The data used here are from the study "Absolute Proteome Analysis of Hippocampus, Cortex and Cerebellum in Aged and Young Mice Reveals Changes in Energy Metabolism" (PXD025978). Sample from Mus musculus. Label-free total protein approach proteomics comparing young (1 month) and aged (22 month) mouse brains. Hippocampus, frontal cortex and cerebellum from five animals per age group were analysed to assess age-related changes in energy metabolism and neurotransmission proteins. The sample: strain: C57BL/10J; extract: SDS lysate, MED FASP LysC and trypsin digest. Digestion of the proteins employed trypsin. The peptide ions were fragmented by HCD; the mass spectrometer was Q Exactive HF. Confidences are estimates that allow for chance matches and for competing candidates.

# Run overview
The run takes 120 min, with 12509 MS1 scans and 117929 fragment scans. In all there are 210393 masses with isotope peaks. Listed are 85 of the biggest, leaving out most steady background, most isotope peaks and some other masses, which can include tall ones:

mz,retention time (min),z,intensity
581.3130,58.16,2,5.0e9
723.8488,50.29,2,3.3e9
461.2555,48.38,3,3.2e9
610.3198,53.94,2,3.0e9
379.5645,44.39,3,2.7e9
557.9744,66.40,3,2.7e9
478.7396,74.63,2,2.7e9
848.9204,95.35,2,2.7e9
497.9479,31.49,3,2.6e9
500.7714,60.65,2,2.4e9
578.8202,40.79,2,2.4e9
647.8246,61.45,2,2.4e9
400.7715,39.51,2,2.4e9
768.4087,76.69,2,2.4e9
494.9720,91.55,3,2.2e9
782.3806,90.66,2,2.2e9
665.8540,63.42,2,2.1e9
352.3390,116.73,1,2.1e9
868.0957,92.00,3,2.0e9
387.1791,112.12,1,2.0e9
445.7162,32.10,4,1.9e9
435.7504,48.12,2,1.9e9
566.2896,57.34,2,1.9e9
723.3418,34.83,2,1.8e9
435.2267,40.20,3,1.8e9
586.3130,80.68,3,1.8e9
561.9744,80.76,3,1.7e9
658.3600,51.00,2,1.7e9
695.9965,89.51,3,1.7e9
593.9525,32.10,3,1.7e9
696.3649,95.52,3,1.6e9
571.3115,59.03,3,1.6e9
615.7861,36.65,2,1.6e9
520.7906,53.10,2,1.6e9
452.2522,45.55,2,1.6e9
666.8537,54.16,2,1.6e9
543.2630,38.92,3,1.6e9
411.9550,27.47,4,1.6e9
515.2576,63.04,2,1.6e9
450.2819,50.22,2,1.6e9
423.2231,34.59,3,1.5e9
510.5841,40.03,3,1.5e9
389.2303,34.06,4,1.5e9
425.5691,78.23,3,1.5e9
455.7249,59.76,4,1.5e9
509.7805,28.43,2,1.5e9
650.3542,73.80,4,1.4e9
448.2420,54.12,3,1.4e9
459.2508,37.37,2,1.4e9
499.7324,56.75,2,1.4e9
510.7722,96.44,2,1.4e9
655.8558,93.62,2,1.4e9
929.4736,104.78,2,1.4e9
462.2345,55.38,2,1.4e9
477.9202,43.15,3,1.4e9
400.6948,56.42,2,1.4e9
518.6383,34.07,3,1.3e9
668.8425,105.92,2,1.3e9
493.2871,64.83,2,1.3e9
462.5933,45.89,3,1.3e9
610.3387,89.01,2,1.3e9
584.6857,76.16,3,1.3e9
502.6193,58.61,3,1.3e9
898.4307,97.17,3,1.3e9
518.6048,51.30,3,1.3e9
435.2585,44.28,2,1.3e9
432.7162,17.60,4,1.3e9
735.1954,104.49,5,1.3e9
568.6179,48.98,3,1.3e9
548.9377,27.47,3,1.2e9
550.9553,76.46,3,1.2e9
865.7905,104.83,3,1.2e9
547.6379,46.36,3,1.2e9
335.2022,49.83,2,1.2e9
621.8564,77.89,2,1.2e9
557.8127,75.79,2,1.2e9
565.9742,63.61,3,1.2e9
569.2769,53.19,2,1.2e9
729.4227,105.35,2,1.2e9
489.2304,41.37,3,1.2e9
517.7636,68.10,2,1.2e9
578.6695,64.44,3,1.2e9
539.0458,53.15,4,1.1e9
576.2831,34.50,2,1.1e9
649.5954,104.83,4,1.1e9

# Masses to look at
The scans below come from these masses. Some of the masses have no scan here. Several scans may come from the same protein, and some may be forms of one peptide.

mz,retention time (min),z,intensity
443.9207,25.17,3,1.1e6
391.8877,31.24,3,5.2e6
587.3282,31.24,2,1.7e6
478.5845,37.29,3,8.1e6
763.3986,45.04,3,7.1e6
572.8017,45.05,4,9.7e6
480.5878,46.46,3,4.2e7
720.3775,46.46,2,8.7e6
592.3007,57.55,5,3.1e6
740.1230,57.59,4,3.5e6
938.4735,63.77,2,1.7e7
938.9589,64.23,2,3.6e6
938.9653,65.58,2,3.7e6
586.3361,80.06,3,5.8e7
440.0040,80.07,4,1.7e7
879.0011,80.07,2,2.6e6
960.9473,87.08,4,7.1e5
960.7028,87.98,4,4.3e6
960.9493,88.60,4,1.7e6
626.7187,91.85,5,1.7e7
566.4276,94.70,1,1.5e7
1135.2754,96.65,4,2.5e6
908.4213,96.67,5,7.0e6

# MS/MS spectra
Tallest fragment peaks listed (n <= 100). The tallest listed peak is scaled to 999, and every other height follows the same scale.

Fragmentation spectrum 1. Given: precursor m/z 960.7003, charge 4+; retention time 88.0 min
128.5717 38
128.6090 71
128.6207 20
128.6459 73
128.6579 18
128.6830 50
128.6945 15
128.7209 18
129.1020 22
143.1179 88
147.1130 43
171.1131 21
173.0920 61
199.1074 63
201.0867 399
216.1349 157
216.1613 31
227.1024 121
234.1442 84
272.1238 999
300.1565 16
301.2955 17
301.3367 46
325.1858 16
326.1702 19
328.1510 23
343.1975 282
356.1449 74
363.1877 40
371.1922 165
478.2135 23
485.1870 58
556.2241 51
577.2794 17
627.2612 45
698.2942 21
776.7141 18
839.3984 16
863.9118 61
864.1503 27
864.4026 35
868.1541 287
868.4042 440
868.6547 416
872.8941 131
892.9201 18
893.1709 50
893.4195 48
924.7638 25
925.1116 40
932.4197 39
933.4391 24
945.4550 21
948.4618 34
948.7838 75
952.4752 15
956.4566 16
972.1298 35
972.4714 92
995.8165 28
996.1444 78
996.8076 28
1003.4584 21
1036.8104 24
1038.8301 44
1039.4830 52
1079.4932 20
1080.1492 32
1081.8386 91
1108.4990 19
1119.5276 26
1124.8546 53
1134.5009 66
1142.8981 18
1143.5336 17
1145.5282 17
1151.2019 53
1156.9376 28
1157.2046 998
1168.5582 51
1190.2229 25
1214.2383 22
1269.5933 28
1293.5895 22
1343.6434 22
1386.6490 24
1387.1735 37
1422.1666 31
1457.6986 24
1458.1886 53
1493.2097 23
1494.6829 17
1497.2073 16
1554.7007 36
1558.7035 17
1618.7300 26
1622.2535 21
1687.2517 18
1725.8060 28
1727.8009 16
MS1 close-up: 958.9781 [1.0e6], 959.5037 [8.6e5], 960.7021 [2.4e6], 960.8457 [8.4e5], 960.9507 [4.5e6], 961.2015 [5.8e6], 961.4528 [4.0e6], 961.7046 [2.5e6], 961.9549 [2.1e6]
Marked peaks:
129.1020	y1-H2O
143.1179	int. AV-CO
147.1130	y1
171.1131	int. AV
173.0920	a2
199.1074	int. PE-CO
201.0867	b2
216.1349	y2-H2O
227.1024	int. PE
234.1442	y2
272.1238	b3
300.1565	int. EAV
326.1702	int. VPE
343.1975	a4
356.1449	int. PEE
363.1877	y3
371.1922	b4
478.2135	y4
485.1870	int. PEEE
556.2241	int. PEEEA
577.2794	y5
627.2612	int. PEEEAA
872.8941	y16^2
892.9201	y34^4
893.1709	y34^4+i
893.4195	y34^4+2i
924.7638	y26^3
932.4197	y8
948.4618	y27^3
956.4566	prec-NH3^4
972.1298	y28^3
972.4714	y28^3+i
995.8165	y29^3
996.1444	y29^3+i
1003.4584	y9
1038.8301	y30^3
1081.8386	y31^3
1124.8546	y32^3
1134.5009	y10
1157.2046	y33^3
1190.2229	y34^3
1293.5895	y24^2
1386.6490	y26^2
1422.1666	y27^2
1457.6986	y28^2
1458.1886	y28^2+i
1493.2097	y29^2
1494.6829	b30-NH3^2
1622.2535	y31^2
Peptide: AEAVPEEEAAASVATLERGVDNGRAPDMAPEEVDESK
P(correct): 0.99
Protein: Neurabin-2 (Ppp1r9b, Q6R891)

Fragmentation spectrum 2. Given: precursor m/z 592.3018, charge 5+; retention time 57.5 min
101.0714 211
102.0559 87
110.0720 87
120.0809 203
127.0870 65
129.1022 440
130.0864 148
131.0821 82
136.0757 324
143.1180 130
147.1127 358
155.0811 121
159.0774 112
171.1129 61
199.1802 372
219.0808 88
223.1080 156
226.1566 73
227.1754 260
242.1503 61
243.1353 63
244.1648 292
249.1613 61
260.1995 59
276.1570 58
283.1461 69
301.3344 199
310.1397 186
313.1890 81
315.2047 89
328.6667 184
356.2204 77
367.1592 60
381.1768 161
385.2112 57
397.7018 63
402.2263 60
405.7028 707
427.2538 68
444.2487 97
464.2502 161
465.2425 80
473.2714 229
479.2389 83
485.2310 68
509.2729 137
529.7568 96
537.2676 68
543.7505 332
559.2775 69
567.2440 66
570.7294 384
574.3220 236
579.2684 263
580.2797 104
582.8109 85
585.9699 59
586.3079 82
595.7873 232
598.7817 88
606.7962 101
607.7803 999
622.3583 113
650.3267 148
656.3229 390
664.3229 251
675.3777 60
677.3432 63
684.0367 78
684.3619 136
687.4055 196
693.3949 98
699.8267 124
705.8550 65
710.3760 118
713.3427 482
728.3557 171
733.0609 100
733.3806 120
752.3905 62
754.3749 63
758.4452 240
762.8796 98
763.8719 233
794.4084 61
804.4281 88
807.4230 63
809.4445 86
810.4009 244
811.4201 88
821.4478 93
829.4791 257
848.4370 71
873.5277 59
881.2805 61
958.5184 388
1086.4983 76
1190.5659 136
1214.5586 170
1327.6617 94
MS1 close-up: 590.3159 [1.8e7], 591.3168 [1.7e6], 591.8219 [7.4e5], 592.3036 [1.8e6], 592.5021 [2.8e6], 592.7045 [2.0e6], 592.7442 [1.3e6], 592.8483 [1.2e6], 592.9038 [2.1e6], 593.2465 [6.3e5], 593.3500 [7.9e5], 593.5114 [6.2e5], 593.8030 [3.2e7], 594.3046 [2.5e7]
Marked peaks:
101.0714	Imm-Q
102.0559	Imm-E
110.0720	Imm-H
127.0870	int. PG-CO
129.1022	y1-H2O
130.0864	y1-NH3
131.0821	a2
136.0757	Imm-Y
143.1180	int. GI-CO
147.1127	y1
155.0811	int. PG
159.0774	b2
171.1129	int. GI
226.1566	y2-H2O
242.1503	int. IQ
244.1648	y2
310.1397	int. PPD
313.1890	int. IQA
315.2047	y3
328.6667	y6^2
367.1592	int. PGPD
381.1768	int. PPDA
397.7018	b8^2
405.7028	y8^2
444.2487	y4
479.2389	b9^2
543.7505	b10^2
559.2775	y5
567.2440	int. PGPDEA
579.2684	b11^2
595.7873	y12^2
598.7817	b12-H2O^2
607.7803	b12^2
656.3229	y6
664.3229	b13^2
713.3427	y7
728.3557	b14^2
763.8719	b15^2
807.4230	y16-NH3^2
810.4009	y8
811.4201	b16-H2O^2
1086.4983	b10
1190.5659	y12
1214.5586	b12
1327.6617	b13
Peptide: SASPHRSAYEAGIQALKPPDAPGPDEAPK
P(correct): 0.99
Protein: Neurabin-2 (Ppp1r9b, Q6R891)
Likely also present: LLEAAITPQTK, charge 2, m/z 592.85; its peaks: b2 227.1754, b3 356.2204, b4 427.2538, y4 473.2714, y5 574.3220, y6 687.4055, y7 758.4452, y8 829.4791, y9 958.5184

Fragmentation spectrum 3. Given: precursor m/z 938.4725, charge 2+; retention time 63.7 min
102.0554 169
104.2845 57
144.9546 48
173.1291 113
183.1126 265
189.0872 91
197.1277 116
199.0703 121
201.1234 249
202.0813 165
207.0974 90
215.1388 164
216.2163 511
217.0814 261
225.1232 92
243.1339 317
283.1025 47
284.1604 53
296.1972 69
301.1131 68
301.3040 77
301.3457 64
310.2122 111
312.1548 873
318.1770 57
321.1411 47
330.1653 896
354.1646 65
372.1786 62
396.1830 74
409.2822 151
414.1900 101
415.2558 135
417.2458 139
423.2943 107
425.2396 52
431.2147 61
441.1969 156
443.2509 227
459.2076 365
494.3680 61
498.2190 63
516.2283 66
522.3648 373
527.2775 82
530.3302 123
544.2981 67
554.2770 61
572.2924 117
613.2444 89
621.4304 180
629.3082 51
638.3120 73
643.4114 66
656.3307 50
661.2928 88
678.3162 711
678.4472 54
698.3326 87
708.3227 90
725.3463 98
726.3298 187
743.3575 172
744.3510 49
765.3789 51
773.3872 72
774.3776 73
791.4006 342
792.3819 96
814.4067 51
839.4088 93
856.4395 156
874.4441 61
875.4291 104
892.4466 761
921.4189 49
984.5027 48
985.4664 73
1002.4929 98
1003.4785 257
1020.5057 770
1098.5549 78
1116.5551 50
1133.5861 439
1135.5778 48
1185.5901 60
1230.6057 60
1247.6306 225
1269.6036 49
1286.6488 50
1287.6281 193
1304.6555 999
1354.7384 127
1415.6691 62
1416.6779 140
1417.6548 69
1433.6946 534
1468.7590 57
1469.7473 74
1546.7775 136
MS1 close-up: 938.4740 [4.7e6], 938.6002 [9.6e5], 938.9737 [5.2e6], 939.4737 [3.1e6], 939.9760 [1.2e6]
Marked peaks:
102.0554	y1-H2O
173.1291	a2
183.1126	b2-H2O
189.0872	y2-H2O
197.1277	int. TL-H2O
199.0703	int. SE-H2O
201.1234	b2
202.0813	int. NS
207.0974	y2
215.1388	int. TL
217.0814	int. SE
225.1232	int. EL-H2O
243.1339	int. EL
283.1025	int. EGN-H2O
301.1131	int. EGN
312.1548	b3-H2O
321.1411	y3
330.1653	b3
354.1646	int. ELE-H2O
372.1786	int. ELE
415.2558	a4
425.2396	b4-H2O
443.2509	b4
459.2076	int. SELE
544.2981	a5
554.2770	b5-H2O
572.2924	b5
629.3082	b6
661.2928	y6-NH3
678.3162	y6
725.3463	b7-H2O
726.3298	b7-NH3
743.3575	b7
765.3789	y14-NH3^2
773.3872	y7-H2O
774.3776	y7-NH3
791.4006	y7
839.4088	b8-NH3
856.4395	b8
874.4441	y8-H2O
875.4291	y8-NH3
892.4466	y8
984.5027	b9
1002.4929	y9-H2O
1003.4785	y9-NH3
1020.5057	y9
1116.5551	y10-NH3
1133.5861	y10
1230.6057	y11-NH3
1247.6306	y11
1286.6488	y12-H2O
1287.6281	y12-NH3
1304.6555	y12
1354.7384	b12
1416.6779	y13-NH3
1433.6946	y13
1546.7775	y14
Peptide: ISELEGNLQTLRNSNST
P(correct): 0.99
Protein: Neurabin-2 (Ppp1r9b, Q6R891)

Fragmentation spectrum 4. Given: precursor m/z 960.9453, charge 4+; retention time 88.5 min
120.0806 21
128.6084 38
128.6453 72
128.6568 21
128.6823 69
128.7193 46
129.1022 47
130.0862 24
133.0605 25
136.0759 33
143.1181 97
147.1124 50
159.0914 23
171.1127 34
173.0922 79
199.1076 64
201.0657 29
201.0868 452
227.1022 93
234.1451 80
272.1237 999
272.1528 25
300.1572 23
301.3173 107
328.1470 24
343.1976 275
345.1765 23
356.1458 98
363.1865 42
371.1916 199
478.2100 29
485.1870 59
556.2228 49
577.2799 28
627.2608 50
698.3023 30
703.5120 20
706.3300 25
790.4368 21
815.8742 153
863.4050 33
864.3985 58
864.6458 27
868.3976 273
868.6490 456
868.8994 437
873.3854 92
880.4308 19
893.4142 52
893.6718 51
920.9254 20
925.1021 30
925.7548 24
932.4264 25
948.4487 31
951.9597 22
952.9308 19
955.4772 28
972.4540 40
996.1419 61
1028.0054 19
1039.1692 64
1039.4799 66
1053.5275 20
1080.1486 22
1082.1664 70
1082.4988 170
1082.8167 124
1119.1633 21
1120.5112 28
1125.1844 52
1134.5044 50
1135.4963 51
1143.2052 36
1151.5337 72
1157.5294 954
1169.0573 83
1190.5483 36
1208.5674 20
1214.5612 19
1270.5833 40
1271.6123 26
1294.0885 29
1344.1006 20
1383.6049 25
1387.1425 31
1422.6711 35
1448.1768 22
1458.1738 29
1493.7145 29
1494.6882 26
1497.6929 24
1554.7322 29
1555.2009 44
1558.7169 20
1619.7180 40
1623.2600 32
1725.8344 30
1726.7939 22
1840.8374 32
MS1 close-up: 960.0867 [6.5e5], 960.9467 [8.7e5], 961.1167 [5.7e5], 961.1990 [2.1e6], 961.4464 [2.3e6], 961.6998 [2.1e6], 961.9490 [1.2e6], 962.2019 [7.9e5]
Relative to scan 1, the neutral mass is about 0.98 Da heavier. The peaks in common include that scan's b4, y1, y2, y3, y4, y5, y8 and y10. Moved by the same mass, divided by the ion's charge: that scan's y16^2 to 873.3854, y24^2 to 1294.0885, y26^2 to 1387.1425, y26^3 to 925.1021, y27^2 to 1422.6711.
Marked peaks:
129.1022	y1-H2O
130.0862	y1-NH3
143.1181	int. AV-CO
147.1124	y1
171.1127	int. AV
173.0922	a2
199.1076	int. PE-CO
201.0868	b2
227.1022	int. PE
234.1451	y2
272.1237	b3
300.1572	int. EAV
343.1976	a4
345.1765	y3-H2O
356.1458	int. PEE
363.1865	y3
371.1916	b4
478.2100	y4
485.1870	int. PEEE
556.2228	int. PEEEA
577.2799	y5
627.2608	int. PEEEAA
706.3300	y6
815.8742	y15^2
873.3854	y16^2
925.1021	y26^3
932.4264	y8
972.4540	y28^3
996.1419	y29^3
1039.1692	y30^3
1082.1664	y31^3
1082.4988	y31^3+i
1125.1844	y32^3
1134.5044	y10
1151.5337	y21^2
1157.5294	y33^3
1190.5483	y34^3
1294.0885	y24^2
1387.1425	y26^2
1422.6711	y27^2
1458.1738	y28^2
1493.7145	y29^2
1494.6882	b30-H2O^2
1726.7939	y33-H2O^2
Peptide: AEAVPEEEAAASVATLERGVDN[+0.9840]GRAPDMAPEEVDESK
P(correct): 0.98
Protein: Neurabin-2 (Ppp1r9b, Q6R891)

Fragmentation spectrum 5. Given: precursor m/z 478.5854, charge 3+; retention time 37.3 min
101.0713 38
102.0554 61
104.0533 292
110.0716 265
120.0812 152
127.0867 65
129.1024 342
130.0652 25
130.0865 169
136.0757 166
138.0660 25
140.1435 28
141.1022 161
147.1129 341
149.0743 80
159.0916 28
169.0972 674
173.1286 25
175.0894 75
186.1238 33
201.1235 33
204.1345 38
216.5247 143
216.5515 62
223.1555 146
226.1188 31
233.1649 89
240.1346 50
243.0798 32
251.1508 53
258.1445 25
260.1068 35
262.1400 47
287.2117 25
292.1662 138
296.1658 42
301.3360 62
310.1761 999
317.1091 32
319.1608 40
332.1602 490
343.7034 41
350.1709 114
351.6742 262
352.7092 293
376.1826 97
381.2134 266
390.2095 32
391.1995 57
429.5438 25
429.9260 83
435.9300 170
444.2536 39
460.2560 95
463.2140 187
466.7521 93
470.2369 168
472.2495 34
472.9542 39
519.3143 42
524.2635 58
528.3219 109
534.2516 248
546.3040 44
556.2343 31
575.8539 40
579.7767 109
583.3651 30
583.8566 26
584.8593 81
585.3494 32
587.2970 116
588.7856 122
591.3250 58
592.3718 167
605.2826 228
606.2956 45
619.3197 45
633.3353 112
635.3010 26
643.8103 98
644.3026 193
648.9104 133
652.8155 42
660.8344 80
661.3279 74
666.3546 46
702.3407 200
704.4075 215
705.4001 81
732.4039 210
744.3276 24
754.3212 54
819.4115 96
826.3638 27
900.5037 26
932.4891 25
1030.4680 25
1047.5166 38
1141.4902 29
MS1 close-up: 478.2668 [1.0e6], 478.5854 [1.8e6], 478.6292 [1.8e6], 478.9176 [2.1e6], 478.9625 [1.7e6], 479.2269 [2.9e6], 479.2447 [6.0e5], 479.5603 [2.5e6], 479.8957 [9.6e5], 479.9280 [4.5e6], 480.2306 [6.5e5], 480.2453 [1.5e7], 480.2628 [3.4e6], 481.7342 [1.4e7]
Marked peaks:
102.0554	Imm-E
120.0812	Imm-F
129.1024	y1-H2O
130.0865	y1-NH3
147.1129	y1
233.1649	a2
240.1346	int. PAA
262.1400	y2
317.1091	int. SGGD
319.1608	y3
351.6742	y8^2
376.1826	y4
463.2140	y5
472.2495	int. ERSV
534.2516	y6
546.3040	b4
587.2970	y12^2
605.2826	y7
633.3353	b5
660.8344	y13^2
702.3407	y8
704.4075	a6
732.4039	b6
Peptide: LFERSVPAASGGDK
P(correct): 0.99
Protein: Neurabin-2 (Ppp1r9b, Q6R891)

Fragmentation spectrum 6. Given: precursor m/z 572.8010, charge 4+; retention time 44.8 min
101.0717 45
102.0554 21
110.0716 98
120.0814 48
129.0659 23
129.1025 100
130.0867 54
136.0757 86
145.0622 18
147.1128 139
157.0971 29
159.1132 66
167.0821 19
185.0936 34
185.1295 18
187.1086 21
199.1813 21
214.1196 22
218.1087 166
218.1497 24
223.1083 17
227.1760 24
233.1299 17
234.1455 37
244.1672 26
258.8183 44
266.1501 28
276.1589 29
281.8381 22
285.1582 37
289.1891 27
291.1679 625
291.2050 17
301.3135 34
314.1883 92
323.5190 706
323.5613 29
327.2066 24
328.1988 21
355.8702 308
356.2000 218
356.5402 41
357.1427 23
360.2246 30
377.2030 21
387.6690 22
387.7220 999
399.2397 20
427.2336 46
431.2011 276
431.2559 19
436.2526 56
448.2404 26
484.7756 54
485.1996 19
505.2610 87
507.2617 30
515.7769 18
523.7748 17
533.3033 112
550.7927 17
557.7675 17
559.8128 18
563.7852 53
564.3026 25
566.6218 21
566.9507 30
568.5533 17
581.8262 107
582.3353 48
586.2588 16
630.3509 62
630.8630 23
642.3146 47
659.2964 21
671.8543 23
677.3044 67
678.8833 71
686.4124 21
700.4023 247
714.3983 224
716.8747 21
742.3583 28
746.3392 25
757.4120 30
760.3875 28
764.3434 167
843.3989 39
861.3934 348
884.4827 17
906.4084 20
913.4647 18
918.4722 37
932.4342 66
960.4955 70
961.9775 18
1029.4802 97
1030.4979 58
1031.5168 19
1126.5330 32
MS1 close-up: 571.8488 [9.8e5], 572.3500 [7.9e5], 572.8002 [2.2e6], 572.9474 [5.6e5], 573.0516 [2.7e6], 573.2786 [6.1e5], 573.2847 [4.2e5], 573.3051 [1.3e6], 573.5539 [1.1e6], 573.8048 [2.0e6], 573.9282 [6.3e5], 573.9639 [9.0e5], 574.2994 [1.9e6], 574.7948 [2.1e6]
Marked peaks:
101.0717	Imm-Q
102.0554	Imm-E
120.0814	Imm-F
129.0659	int. GA
129.1025	y1-H2O
130.0867	y1-NH3
145.0622	int. SG
147.1128	y1
157.0971	int. PS-CO
167.0821	int. PS-H2O
185.0936	int. PS
258.8183	b6^3
266.1501	int. PPA
276.1589	y2
291.1679	b7^3
323.5190	b8^3
355.8702	b9^3
357.1427	int. PSGD
377.2030	y3
387.7220	b6^2
431.2011	y9^2
436.2526	b7^2
448.2404	y4
484.7756	b8^2
485.1996	int. PSGDGA
505.2610	y5
533.3033	b9^2
581.8262	b10^2
630.3509	b11^2
659.2964	y7-H2O
677.3044	y7
678.8833	b12^2
714.3983	b13^2
746.3392	y8-H2O
757.4120	b6-NH3
764.3434	y8
861.3934	y9
932.4342	y10
1029.4802	y11
1126.5330	y12
Peptide: RSRVFQPPPPPPAPSGDGATEK
P(correct): 0.99
Protein: Neurabin-2 (Ppp1r9b, Q6R891)

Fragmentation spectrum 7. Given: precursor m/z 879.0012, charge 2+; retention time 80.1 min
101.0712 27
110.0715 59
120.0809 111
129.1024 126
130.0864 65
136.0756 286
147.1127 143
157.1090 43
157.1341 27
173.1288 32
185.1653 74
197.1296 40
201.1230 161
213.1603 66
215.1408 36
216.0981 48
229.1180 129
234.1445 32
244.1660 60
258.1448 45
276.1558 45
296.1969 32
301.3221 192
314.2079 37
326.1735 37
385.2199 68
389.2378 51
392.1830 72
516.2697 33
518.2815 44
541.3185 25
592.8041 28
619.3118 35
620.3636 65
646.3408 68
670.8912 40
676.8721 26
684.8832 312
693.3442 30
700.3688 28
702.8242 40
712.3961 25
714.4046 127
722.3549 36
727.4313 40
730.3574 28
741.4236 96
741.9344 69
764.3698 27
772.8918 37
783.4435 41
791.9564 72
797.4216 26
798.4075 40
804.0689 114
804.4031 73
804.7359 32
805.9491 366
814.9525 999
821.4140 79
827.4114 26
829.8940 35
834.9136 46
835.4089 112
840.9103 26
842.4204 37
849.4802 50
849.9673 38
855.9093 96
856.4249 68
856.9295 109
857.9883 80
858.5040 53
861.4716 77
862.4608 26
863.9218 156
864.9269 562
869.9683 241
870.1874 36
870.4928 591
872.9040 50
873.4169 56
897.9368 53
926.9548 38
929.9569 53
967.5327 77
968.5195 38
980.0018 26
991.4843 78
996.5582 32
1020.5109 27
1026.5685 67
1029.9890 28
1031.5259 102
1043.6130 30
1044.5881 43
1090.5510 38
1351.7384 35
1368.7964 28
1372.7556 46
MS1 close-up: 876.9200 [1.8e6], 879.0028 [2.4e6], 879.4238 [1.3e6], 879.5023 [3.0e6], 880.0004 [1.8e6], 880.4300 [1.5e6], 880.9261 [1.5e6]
Marked peaks:
120.0809	Imm-F
129.1024	y1-H2O
130.0864	y1-NH3
147.1127	y1
258.1448	y2-H2O
276.1558	y2
326.1735	int. PVE
385.2199	b3
389.2378	y3
518.2815	y4
541.3185	b4
620.3636	b10^2
684.8832	b11^2
714.4046	y6
741.4236	b12^2
783.4435	b6
791.9564	y13-H2O^2
805.9491	b13^2
861.4716	y7
870.4928	prec-NH3^2
1026.5685	b8-NH3
1043.6130	b8
1351.7384	b11-NH3
Peptide: RVERLELFPVELEK
P(correct): 0.99
Protein: Neurabin-2 (Ppp1r9b, Q6R891)

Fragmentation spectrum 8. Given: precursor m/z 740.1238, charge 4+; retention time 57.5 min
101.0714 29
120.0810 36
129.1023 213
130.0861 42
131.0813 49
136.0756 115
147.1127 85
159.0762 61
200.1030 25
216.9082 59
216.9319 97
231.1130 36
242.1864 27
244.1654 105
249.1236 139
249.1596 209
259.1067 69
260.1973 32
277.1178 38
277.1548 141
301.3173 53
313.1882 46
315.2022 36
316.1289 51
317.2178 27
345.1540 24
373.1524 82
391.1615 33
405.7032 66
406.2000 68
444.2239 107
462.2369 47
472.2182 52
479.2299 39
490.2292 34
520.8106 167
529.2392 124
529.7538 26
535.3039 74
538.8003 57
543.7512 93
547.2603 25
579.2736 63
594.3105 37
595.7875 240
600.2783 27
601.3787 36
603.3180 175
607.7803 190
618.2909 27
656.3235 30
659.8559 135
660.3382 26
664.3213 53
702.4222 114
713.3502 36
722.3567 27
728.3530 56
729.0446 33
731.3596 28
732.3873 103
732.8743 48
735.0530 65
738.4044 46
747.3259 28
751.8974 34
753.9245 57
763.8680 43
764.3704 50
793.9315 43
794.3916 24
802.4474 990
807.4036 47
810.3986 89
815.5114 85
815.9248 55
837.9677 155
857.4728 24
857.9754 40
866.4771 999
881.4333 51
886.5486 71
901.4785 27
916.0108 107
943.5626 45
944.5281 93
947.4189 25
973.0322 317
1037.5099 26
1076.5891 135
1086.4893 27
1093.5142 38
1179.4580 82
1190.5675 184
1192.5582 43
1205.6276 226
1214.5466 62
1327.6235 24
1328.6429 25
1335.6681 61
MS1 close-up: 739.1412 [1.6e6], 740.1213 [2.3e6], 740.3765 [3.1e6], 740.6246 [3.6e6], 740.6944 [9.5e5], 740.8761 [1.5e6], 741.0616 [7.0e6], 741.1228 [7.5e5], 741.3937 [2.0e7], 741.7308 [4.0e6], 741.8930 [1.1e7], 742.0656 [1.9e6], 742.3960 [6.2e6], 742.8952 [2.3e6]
The same neutral mass as scan 2, in a different charge state and at about the same time. The peaks in common include that scan's y2, y3, y6, y7, y8, y8^2, y12 and y12^2.
Marked peaks:
101.0714	Imm-Q
129.1023	y1-H2O
130.0861	y1-NH3
131.0813	a2
136.0756	Imm-Y
147.1127	y1
159.0762	b2
244.1654	y2
313.1882	int. IQA
315.2022	y3
405.7032	y8^2
479.2299	b9^2
543.7512	b10^2
547.2603	y11^2
579.2736	b11^2
595.7875	y12^2
607.7803	b12^2
656.3235	y6
664.3213	b13^2
713.3502	y7
728.3530	b14^2
751.8974	y15^2
763.8680	b15^2
764.3704	b15^2+i
794.3916	b8
807.4036	y16-NH3^2
810.3986	y8
815.9248	y16^2
881.4333	y9
1086.4893	b10
1093.5142	y11
1190.5675	y12
1214.5466	b12
Peptide: SASPHRSAYEAGIQALKPPDAPGPDEAPK
P(correct): 0.99
Protein: Neurabin-2 (Ppp1r9b, Q6R891)

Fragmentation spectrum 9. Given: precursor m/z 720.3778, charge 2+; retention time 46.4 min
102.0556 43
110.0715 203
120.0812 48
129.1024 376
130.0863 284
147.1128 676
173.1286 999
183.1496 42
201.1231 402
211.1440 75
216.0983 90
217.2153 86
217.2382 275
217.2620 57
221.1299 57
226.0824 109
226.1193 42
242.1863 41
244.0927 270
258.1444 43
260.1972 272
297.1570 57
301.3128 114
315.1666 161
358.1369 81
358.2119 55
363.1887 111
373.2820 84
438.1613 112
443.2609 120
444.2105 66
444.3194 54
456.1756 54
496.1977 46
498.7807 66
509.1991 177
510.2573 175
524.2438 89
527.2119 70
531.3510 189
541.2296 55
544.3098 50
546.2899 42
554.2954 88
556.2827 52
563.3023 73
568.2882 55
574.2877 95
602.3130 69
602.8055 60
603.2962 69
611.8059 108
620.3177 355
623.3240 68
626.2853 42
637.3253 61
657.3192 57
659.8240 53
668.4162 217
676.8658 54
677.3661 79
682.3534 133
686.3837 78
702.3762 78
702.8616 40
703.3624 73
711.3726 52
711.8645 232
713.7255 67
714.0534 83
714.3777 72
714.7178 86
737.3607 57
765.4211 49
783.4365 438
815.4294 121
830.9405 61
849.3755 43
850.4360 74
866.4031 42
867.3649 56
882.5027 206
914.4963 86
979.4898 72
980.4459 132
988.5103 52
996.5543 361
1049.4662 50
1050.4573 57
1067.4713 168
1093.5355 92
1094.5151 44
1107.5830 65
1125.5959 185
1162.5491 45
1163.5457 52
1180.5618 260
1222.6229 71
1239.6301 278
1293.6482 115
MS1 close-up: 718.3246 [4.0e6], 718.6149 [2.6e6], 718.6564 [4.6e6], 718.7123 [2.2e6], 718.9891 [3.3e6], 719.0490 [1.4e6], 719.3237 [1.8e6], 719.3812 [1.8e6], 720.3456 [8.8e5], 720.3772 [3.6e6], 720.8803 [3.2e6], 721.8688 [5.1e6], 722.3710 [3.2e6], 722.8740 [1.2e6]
Marked peaks:
102.0556	Imm-E
110.0715	Imm-H
129.1024	y1-H2O
130.0863	y1-NH3
147.1128	y1
173.1286	a2
201.1231	b2
216.0983	int. NE-CO
226.0824	int. NE-H2O
242.1863	y2-H2O
244.0927	int. NE
260.1972	y2
297.1570	b3-H2O
315.1666	b3
358.1369	int. NEN
373.2820	y3
444.2105	b4
444.3194	y4
498.7807	y9^2
531.3510	y5
541.2296	b5-NH3
554.2954	y10-H2O^2
563.3023	y10^2
611.8059	y11-NH3^2
620.3177	y11^2
657.3192	b6
668.4162	y6
676.8658	y12^2
677.3661	y12^2+i
711.3726	prec-H2O^2
711.8645	prec-NH3^2
765.4211	y7-H2O
783.4365	y7
882.5027	y8
996.5543	y9
1049.4662	b10-H2O
1050.4573	b10-NH3
1067.4713	b10
1107.5830	y10-H2O
1125.5959	y10
1162.5491	b11-H2O
1163.5457	b11-NH3
1180.5618	b11
1222.6229	y11-NH3
1239.6301	y11
1293.6482	b12
Peptide: SLNENVDHSALLK
P(correct): 0.99
Protein: Neurabin-2 (Ppp1r9b, Q6R891)

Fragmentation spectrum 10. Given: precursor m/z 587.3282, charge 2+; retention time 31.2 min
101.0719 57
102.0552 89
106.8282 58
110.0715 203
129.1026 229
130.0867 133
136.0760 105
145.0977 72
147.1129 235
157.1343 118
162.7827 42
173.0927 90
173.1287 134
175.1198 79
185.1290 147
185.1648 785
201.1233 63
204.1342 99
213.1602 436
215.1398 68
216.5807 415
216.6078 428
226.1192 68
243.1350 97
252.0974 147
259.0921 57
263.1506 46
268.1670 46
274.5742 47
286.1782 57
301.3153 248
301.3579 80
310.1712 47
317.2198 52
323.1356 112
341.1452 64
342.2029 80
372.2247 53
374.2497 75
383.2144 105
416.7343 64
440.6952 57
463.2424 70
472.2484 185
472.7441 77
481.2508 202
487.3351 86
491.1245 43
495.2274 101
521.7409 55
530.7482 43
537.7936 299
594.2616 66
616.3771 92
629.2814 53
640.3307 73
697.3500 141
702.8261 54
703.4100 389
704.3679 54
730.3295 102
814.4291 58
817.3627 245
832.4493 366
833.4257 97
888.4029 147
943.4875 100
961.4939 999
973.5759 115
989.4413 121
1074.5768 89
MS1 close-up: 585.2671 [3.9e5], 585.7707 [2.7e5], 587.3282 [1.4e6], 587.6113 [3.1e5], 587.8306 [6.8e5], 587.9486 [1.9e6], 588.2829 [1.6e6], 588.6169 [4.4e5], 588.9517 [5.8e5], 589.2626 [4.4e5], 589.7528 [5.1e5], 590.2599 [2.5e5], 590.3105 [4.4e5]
Marked peaks:
102.0552	Imm-E
129.1026	y1-H2O
130.0867	y1-NH3
147.1129	y1
157.1343	int. LA-CO
185.1290	int. LA
185.1648	a2
213.1602	b2
215.1398	int. LE-CO
243.1350	int. LE
259.0921	int. EE
342.2029	b3
374.2497	y3
416.7343	y7^2
472.2484	y8-H2O^2
481.2508	y8^2
487.3351	y4
537.7936	y9^2
616.3771	y5
703.4100	y6
832.4493	y7
943.4875	y8-H2O
961.4939	y8
1074.5768	y9
Peptide: VLEESELARK
P(correct): 0.99
Protein: Neurabin-2 (Ppp1r9b, Q6R891)

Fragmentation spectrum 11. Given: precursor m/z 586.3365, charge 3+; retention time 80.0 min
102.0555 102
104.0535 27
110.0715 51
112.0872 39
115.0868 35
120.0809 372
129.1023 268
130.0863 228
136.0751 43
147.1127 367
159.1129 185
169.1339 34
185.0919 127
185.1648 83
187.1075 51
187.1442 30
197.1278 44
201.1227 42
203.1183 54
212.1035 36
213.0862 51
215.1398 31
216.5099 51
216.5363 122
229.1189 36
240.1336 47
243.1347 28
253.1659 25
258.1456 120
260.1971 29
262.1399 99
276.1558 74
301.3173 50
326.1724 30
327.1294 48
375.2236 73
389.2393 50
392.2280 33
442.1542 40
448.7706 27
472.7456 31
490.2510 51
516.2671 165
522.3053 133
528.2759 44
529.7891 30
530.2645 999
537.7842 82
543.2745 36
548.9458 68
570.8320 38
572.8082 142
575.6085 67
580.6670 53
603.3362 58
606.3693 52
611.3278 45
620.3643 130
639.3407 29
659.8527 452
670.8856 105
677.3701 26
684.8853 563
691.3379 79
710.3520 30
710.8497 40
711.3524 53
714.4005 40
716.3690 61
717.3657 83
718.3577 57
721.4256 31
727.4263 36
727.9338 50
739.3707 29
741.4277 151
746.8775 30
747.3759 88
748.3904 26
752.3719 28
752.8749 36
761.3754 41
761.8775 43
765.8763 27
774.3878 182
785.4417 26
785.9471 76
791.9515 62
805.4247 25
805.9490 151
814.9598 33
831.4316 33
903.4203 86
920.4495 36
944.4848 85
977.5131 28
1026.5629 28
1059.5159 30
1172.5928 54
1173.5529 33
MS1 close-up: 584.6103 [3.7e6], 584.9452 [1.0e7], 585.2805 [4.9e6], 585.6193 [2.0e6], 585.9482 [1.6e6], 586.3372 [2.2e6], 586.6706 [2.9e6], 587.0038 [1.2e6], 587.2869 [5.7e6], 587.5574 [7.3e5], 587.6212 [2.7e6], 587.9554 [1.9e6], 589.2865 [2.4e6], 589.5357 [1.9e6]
The same neutral mass as scan 7, at another charge and at about the same time. Recurring here: scan 7's b10^2, b11^2, b12^2, b13^2, y1, y2, y3 and y6.
Marked peaks:
102.0555	Imm-E
112.0872	Imm-R-NH3
120.0809	b2-NH3^2
129.1023	y1-H2O
130.0863	y1-NH3
147.1127	y1
258.1456	y2-H2O
276.1558	y2
326.1724	int. PVE
389.2393	y3
392.2280	b6^2
448.7706	b7^2
522.3053	b8^2
528.2759	int. ERLE
570.8320	b9^2
580.6670	prec-NH3^3
620.3643	b10^2
684.8853	b11^2
714.4005	y6
741.4277	b12^2
791.9515	y13-H2O^2
805.9490	b13^2
Peptide: RVERLELFPVELEK
P(correct): 0.99
Protein: Neurabin-2 (Ppp1r9b, Q6R891)

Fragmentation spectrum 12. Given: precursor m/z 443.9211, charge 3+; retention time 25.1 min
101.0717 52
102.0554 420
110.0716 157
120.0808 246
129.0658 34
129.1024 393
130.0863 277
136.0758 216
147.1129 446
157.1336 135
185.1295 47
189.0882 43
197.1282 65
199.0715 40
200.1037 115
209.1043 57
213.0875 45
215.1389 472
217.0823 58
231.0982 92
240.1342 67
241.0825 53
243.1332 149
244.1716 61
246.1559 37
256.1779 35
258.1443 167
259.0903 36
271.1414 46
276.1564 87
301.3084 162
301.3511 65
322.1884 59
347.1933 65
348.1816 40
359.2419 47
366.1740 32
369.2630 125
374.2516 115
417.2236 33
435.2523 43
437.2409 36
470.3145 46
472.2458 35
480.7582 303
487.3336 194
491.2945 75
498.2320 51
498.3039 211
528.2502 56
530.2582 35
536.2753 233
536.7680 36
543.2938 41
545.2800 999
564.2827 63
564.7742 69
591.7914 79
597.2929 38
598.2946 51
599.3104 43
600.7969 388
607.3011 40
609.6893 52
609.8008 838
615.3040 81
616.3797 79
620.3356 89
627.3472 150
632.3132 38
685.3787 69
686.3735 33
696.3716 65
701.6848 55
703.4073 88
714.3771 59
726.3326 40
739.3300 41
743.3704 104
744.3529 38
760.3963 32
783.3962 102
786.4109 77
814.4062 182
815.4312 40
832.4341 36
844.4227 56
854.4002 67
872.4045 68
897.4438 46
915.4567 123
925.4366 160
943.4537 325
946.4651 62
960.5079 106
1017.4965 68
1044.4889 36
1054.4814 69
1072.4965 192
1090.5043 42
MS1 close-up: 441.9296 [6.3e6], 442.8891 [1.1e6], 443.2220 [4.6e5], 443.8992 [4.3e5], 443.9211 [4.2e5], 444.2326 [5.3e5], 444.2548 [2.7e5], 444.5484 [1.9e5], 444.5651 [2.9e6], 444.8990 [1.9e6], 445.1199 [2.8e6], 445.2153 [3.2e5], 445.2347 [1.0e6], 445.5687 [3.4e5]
Compared with scan 10, the neutral mass is about 156.10 Da heavier. The peaks in common include scan 10's y1, y3, y4, y5 and y6. Moved by the same mass: scan 10's b2 to 369.2630 (b3 here), b3 to 498.3039 (b4 here).
Marked peaks:
102.0554	Imm-E
120.0808	b2-NH3^2
129.1024	y1-H2O
130.0863	y1-NH3
147.1129	y1
244.1716	y4^2
256.1779	b2
369.2630	b3
374.2516	y3
470.3145	y4-NH3
472.2458	y8-H2O^2
487.3336	y4
498.3039	b4
616.3797	y5
627.3472	b5
696.3716	b6-H2O
703.4073	y6
714.3771	b6
815.4312	y7-NH3
Peptide: RVLEESELARK
P(correct): 0.99
Protein: Neurabin-2 (Ppp1r9b, Q6R891)

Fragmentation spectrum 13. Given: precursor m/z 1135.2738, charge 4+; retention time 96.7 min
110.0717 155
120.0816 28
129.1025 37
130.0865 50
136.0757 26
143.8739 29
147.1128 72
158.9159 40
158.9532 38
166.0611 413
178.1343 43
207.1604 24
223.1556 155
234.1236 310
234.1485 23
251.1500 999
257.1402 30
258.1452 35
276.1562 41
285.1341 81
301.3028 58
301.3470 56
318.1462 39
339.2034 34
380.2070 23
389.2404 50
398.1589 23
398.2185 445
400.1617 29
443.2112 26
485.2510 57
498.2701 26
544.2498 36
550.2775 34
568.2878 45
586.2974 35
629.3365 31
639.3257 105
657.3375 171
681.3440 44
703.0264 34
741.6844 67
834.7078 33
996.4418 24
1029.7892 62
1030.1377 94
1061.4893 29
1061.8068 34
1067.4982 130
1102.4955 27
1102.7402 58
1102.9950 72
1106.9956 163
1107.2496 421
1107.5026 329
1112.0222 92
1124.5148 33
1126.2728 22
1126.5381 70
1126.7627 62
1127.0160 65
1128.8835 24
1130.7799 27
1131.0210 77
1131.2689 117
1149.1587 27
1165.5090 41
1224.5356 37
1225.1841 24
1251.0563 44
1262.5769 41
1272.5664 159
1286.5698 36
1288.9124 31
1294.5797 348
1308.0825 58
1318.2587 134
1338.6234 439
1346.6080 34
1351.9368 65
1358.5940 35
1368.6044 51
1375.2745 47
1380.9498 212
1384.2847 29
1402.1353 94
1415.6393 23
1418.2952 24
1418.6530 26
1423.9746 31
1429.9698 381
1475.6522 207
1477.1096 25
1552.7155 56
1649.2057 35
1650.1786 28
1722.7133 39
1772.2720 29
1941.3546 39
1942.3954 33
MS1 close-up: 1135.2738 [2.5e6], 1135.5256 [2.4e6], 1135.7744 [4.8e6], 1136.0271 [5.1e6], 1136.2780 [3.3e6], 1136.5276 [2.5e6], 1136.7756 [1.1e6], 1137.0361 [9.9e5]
Marked peaks:
110.0717	Imm-H
120.0816	Imm-F
129.1025	y1-H2O
130.0865	y1-NH3
136.0757	Imm-Y
147.1128	y1
223.1556	a2
234.1236	b4-H2O^2
251.1500	b2
257.1402	int. HF-CO
258.1452	y2-H2O
276.1562	y2
285.1341	int. HF
339.2034	int. PIQ
380.2070	b3-H2O
389.2404	y3
398.2185	b3
485.2510	b4
498.2701	b9^2
568.2878	b5-H2O
586.2974	b5
629.3365	a6
639.3257	b6-H2O
657.3375	b6
681.3440	y5
741.6844	y19^3
1067.4982	b27^3
1102.9950	y19-H2O^2
1106.9956	y38^4
1107.2496	y38^4+i
1107.5026	y38^4+2i
1112.0222	y19^2
1130.7799	prec-H2O^4
1131.0210	prec-NH3^4
1131.2689	prec-NH3^4+i
1224.5356	y31^3
1251.0563	y21^2
1286.5698	b34^3
1294.5797	y33^3
1318.2587	y34^3
1338.6234	y12
1351.9368	y35^3
1380.9498	y36^3
1429.9698	y37^3
1475.6522	y38^3
1552.7155	y14
1649.2057	y28^2
1722.7133	y29^2
1772.2720	y30^2
1941.3546	y33^2
Peptide: IHFSTAPIQVFSTYSNEDYDRRNEDVDPMAASAEYELEK
P(correct): 0.90
Protein: Neurabin-2 (Ppp1r9b, Q6R891)

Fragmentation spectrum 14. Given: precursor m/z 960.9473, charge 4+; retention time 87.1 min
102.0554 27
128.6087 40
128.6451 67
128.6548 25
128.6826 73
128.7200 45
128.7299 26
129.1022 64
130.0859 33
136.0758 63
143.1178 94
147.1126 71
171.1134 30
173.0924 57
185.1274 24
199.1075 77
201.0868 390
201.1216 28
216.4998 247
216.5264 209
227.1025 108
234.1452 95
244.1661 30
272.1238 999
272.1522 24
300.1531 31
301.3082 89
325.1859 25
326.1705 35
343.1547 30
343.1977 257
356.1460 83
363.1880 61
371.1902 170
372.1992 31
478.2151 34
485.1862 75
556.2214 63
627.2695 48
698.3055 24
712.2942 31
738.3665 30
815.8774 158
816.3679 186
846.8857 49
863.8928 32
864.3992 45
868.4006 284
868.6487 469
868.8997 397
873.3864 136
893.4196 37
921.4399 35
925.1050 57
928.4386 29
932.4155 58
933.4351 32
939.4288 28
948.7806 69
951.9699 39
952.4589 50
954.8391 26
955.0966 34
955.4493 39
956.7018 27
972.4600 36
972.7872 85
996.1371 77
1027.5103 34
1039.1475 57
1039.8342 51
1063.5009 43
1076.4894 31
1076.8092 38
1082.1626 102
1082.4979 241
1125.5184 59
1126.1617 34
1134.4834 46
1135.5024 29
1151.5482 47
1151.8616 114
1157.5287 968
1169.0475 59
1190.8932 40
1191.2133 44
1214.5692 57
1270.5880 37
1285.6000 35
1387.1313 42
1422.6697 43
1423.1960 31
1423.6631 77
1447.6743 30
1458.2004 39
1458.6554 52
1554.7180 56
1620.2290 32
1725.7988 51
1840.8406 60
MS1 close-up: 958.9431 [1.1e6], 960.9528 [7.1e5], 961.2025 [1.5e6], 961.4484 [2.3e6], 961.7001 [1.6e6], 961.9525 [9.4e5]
Marked peaks:
102.0554	Imm-E
129.1022	y1-H2O
130.0859	y1-NH3
143.1178	int. AV-CO
147.1126	y1
171.1134	int. AV
173.0924	a2
199.1075	int. PE-CO
201.0868	b2
227.1025	int. PE
234.1452	y2
272.1238	b3
300.1531	int. EAV
326.1705	int. VPE
343.1977	a4
356.1460	int. PEE
363.1880	y3
371.1902	b4
478.2151	y4
485.1862	int. PEEE
556.2214	int. PEEEA
815.8774	y15^2
873.3864	y16^2
925.1050	y26^3
932.4155	y8
948.7806	y27^3
956.7018	prec-NH3^4
972.4600	y28^3
972.7872	y28^3+i
996.1371	y29^3
1039.1475	y30^3
1082.1626	y31^3
1082.4979	y31^3+i
1125.5184	b23-H2O^2
1134.4834	y10
1157.5287	y33^3
1285.6000	y24-NH3^2
1387.1313	y26^2
1422.6697	y27^2
1458.2004	y28^2
Peptide: AEAVPEEEAAASVATLERGVDN[+0.9840]GRAPDMAPEEVDESK
P(correct): 0.40
Protein: Neurabin-2 (Ppp1r9b, Q6R891), if the peptide is right

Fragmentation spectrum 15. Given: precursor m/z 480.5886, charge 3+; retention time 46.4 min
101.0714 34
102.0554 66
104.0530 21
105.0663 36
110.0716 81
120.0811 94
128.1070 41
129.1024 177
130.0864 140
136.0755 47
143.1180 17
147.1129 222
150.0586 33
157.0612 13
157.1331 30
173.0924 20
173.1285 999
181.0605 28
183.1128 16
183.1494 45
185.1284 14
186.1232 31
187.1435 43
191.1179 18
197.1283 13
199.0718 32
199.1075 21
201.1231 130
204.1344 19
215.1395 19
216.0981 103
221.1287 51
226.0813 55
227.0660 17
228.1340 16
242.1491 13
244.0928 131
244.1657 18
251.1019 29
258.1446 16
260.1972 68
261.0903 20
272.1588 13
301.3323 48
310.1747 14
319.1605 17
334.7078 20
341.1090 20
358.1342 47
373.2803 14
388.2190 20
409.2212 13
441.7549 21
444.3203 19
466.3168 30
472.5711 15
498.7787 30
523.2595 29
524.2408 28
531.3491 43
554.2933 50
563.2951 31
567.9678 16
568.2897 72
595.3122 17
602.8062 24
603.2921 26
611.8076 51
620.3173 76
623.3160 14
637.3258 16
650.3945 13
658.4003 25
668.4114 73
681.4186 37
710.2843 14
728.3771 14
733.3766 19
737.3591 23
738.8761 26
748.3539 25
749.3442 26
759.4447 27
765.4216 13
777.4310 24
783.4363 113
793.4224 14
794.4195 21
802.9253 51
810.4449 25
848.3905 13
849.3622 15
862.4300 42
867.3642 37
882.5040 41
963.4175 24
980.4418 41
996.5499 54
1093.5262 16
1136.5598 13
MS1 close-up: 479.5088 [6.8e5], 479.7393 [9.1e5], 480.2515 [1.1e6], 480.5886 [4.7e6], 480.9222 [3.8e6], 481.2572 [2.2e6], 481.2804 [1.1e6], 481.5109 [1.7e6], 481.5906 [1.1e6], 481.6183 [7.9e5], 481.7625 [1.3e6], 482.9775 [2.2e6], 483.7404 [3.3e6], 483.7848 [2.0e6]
The same neutral mass as scan 9, at another charge and at about the same time. Shared peaks include scan 9's y5, y6, y7, y8, y9, y9^2, y10^2 and y11^2.
Marked peaks:
102.0554	Imm-E
110.0716	Imm-H
129.1024	y1-H2O
130.0864	y1-NH3
147.1129	y1
157.1331	int. AL-CO
173.1285	a2
183.1128	b2-H2O
185.1284	int. AL
187.1435	y3^2
201.1231	b2
216.0981	int. NE-CO
226.0813	int. NE-H2O
228.1340	int. LN
244.0928	int. NE
260.1972	y2
272.1588	int. SAL
334.7078	y6^2
358.1342	int. NEN
373.2803	y3
409.2212	int. HSAL
441.7549	y8^2
444.3203	y4
498.7787	y9^2
531.3491	y5
554.2933	y10-H2O^2
563.2951	y10^2
611.8076	y11-NH3^2
620.3173	y11^2
650.3945	y6-H2O
668.4114	y6
765.4216	y7-H2O
783.4363	y7
882.5040	y8
996.5499	y9
Peptide: SLNENVDHSALLK
P(correct): 0.99
Protein: Neurabin-2 (Ppp1r9b, Q6R891)

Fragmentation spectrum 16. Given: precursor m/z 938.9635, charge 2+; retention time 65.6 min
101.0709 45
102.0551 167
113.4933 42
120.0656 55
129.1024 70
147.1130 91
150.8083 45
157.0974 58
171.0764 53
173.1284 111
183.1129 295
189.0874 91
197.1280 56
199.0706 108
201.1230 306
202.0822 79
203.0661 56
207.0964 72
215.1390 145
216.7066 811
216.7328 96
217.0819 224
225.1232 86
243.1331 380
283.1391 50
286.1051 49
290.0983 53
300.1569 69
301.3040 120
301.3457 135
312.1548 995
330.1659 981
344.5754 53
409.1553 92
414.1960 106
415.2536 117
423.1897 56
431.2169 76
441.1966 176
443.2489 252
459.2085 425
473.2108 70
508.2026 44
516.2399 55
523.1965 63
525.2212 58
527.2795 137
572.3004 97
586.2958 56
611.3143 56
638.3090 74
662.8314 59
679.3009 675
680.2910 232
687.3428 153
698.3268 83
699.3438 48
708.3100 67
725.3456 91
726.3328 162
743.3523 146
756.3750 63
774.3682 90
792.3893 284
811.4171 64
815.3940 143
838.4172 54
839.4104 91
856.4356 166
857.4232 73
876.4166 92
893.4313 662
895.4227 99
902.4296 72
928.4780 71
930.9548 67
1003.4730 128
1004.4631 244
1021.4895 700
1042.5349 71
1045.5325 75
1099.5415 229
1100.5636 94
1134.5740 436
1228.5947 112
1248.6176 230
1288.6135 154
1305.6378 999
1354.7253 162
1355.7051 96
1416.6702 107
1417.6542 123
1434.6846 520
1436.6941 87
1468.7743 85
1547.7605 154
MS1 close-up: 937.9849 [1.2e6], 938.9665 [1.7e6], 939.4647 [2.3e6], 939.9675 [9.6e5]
Relative to scan 3, this peptide measures about 0.98 Da heavier. Recurring here: that scan's b2, b3, b4, b7, b8, b12 and y2. Shifted by that mass: that scan's y6 to 679.3009, y7 to 792.3893, y8 to 893.4313, y9 to 1021.4895, y10 to 1134.5740.
Marked peaks:
101.0709	Imm-Q
102.0551	y1-H2O
120.0656	y1
173.1284	a2
183.1129	b2-H2O
189.0874	y2-H2O
197.1280	int. TL-H2O
199.0706	int. SE-H2O
201.1230	b2
202.0822	int. NS
203.0661	int. SN[+0.9840]
207.0964	y2
215.1390	int. TL
217.0819	int. SE
225.1232	int. EL-H2O
243.1331	int. EL
290.0983	int. SN[+0.9840]S
300.1569	int. LEG
312.1548	b3-H2O
330.1659	b3
409.1553	y4
414.1960	int. LEGN
415.2536	a4
443.2489	b4
459.2085	int. SELE
473.2108	int. RNSN[+0.9840]
523.1965	y5
679.3009	y6
725.3456	b7-H2O
726.3328	b7-NH3
743.3523	b7
774.3682	y7-H2O
792.3893	y7
839.4104	b8-NH3
856.4356	b8
893.4313	y8
1003.4730	y9-H2O
1004.4631	y9-NH3
1021.4895	y9
1134.5740	y10
1248.6176	y11
1288.6135	y12-NH3
1305.6378	y12
1354.7253	b12
1416.6702	y13-H2O
1417.6542	y13-NH3
1434.6846	y13
1468.7743	b13
1547.7605	y14
Peptide: ISELEGNLQTLRNSN[+0.9840]ST
P(correct): 0.95
Protein: Neurabin-2 (Ppp1r9b, Q6R891)

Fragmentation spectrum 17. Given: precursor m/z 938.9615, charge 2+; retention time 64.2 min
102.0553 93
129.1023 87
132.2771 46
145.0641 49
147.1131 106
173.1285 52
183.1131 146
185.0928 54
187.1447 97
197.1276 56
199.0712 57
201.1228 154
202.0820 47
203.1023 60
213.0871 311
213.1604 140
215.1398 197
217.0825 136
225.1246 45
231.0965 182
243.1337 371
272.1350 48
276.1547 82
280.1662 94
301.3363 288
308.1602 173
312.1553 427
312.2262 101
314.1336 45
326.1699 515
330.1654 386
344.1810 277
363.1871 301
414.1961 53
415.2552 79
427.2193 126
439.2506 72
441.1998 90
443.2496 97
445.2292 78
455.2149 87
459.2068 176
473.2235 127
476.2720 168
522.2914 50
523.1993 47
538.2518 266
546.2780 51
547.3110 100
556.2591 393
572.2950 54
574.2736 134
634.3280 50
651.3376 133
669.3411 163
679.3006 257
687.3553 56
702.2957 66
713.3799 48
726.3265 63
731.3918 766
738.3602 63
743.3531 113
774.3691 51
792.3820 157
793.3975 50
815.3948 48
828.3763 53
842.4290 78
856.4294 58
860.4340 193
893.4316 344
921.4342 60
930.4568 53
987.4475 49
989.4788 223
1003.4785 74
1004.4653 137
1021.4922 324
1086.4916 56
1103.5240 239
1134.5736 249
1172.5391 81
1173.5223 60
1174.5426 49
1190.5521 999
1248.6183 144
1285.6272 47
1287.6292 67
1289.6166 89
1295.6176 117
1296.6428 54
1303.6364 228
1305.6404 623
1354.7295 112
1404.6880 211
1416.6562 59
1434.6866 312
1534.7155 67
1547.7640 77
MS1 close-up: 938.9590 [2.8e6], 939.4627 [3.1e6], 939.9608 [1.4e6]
Marked peaks:
102.0553	y1-H2O
173.1285	a2
183.1131	b2-H2O
201.1228	b2
312.1553	b3-H2O
330.1654	b3
414.1961	int. LEGN
415.2552	a4
443.2496	b4
459.2068	int. SELE
523.1993	y5
572.2950	b5
679.3006	y6
726.3265	b7-NH3
743.3531	b7
774.3691	y7-H2O
792.3820	y7
893.4316	y8
930.4568	prec-NH3^2
1003.4785	y9-H2O
1004.4653	y9-NH3
1021.4922	y9
1134.5736	y10
1248.6183	y11
1287.6292	y12-H2O
1305.6404	y12
1354.7295	b12
1434.6866	y13
1547.7640	y14
Peptide: ISELEGNLQTLRN[+0.9840]SNST
P(correct): 0.45
Other candidates: ISELEGNLQTLRNSN[+0.9840]ST, probability 0.45
The doubt is over which residue is modified.
Protein: Neurabin-2 (Ppp1r9b, Q6R891)

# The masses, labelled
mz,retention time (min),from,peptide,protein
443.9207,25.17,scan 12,RVLEESELARK,Ppp1r9b
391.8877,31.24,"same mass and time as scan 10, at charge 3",VLEESELARK,Ppp1r9b
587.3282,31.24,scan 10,VLEESELARK,Ppp1r9b
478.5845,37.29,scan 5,LFERSVPAASGGDK,Ppp1r9b
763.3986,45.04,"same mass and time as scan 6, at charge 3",RSRVFQPPPPPPAPSGDGATEK,Ppp1r9b
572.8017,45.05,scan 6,RSRVFQPPPPPPAPSGDGATEK,Ppp1r9b
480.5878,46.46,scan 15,SLNENVDHSALLK,Ppp1r9b
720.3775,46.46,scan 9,SLNENVDHSALLK,Ppp1r9b
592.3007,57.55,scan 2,SASPHRSAYEAGIQALKPPDAPGPDEAPK,Ppp1r9b
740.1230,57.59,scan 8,SASPHRSAYEAGIQALKPPDAPGPDEAPK,Ppp1r9b
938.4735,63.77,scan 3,ISELEGNLQTLRNSNST,Ppp1r9b
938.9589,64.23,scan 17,ISELEGNLQTLRN[+0.9840]SNST (site uncertain),Ppp1r9b
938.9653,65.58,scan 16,ISELEGNLQTLRNSN[+0.9840]ST,Ppp1r9b
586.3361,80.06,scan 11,RVERLELFPVELEK,Ppp1r9b
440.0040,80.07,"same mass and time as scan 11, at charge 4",RVERLELFPVELEK,Ppp1r9b
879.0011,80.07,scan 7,RVERLELFPVELEK,Ppp1r9b
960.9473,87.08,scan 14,AEAVPEEEAAASVATLERGVDN[+0.9840]GRAPDMAPEEVDESK (only a guess),"Ppp1r9b, if the peptide is right"
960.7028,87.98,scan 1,AEAVPEEEAAASVATLERGVDNGRAPDMAPEEVDESK,Ppp1r9b
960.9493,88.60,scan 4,AEAVPEEEAAASVATLERGVDN[+0.9840]GRAPDMAPEEVDESK,Ppp1r9b
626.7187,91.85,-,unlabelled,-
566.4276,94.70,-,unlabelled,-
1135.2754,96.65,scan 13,IHFSTAPIQVFSTYSNEDYDRRNEDVDPMAASAEYELEK,Ppp1r9b
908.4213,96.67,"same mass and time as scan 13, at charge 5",IHFSTAPIQVFSTYSNEDYDRRNEDVDPMAASAEYELEK,Ppp1r9b

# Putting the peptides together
- Scans 1, 2, 3, 4, 5, 6, 7, 8, 9, 10, 11, 12, 13, 15, 16 and 17: 10 peptides of Neurabin-2 (Ppp1r9b, Q6R891). These scans cover residues 15-43, 100-112, 150-163, 247-268, 347-383, 449-501, 781-791 and 801-817 of its 817 residues. Scan 14 may belong here too.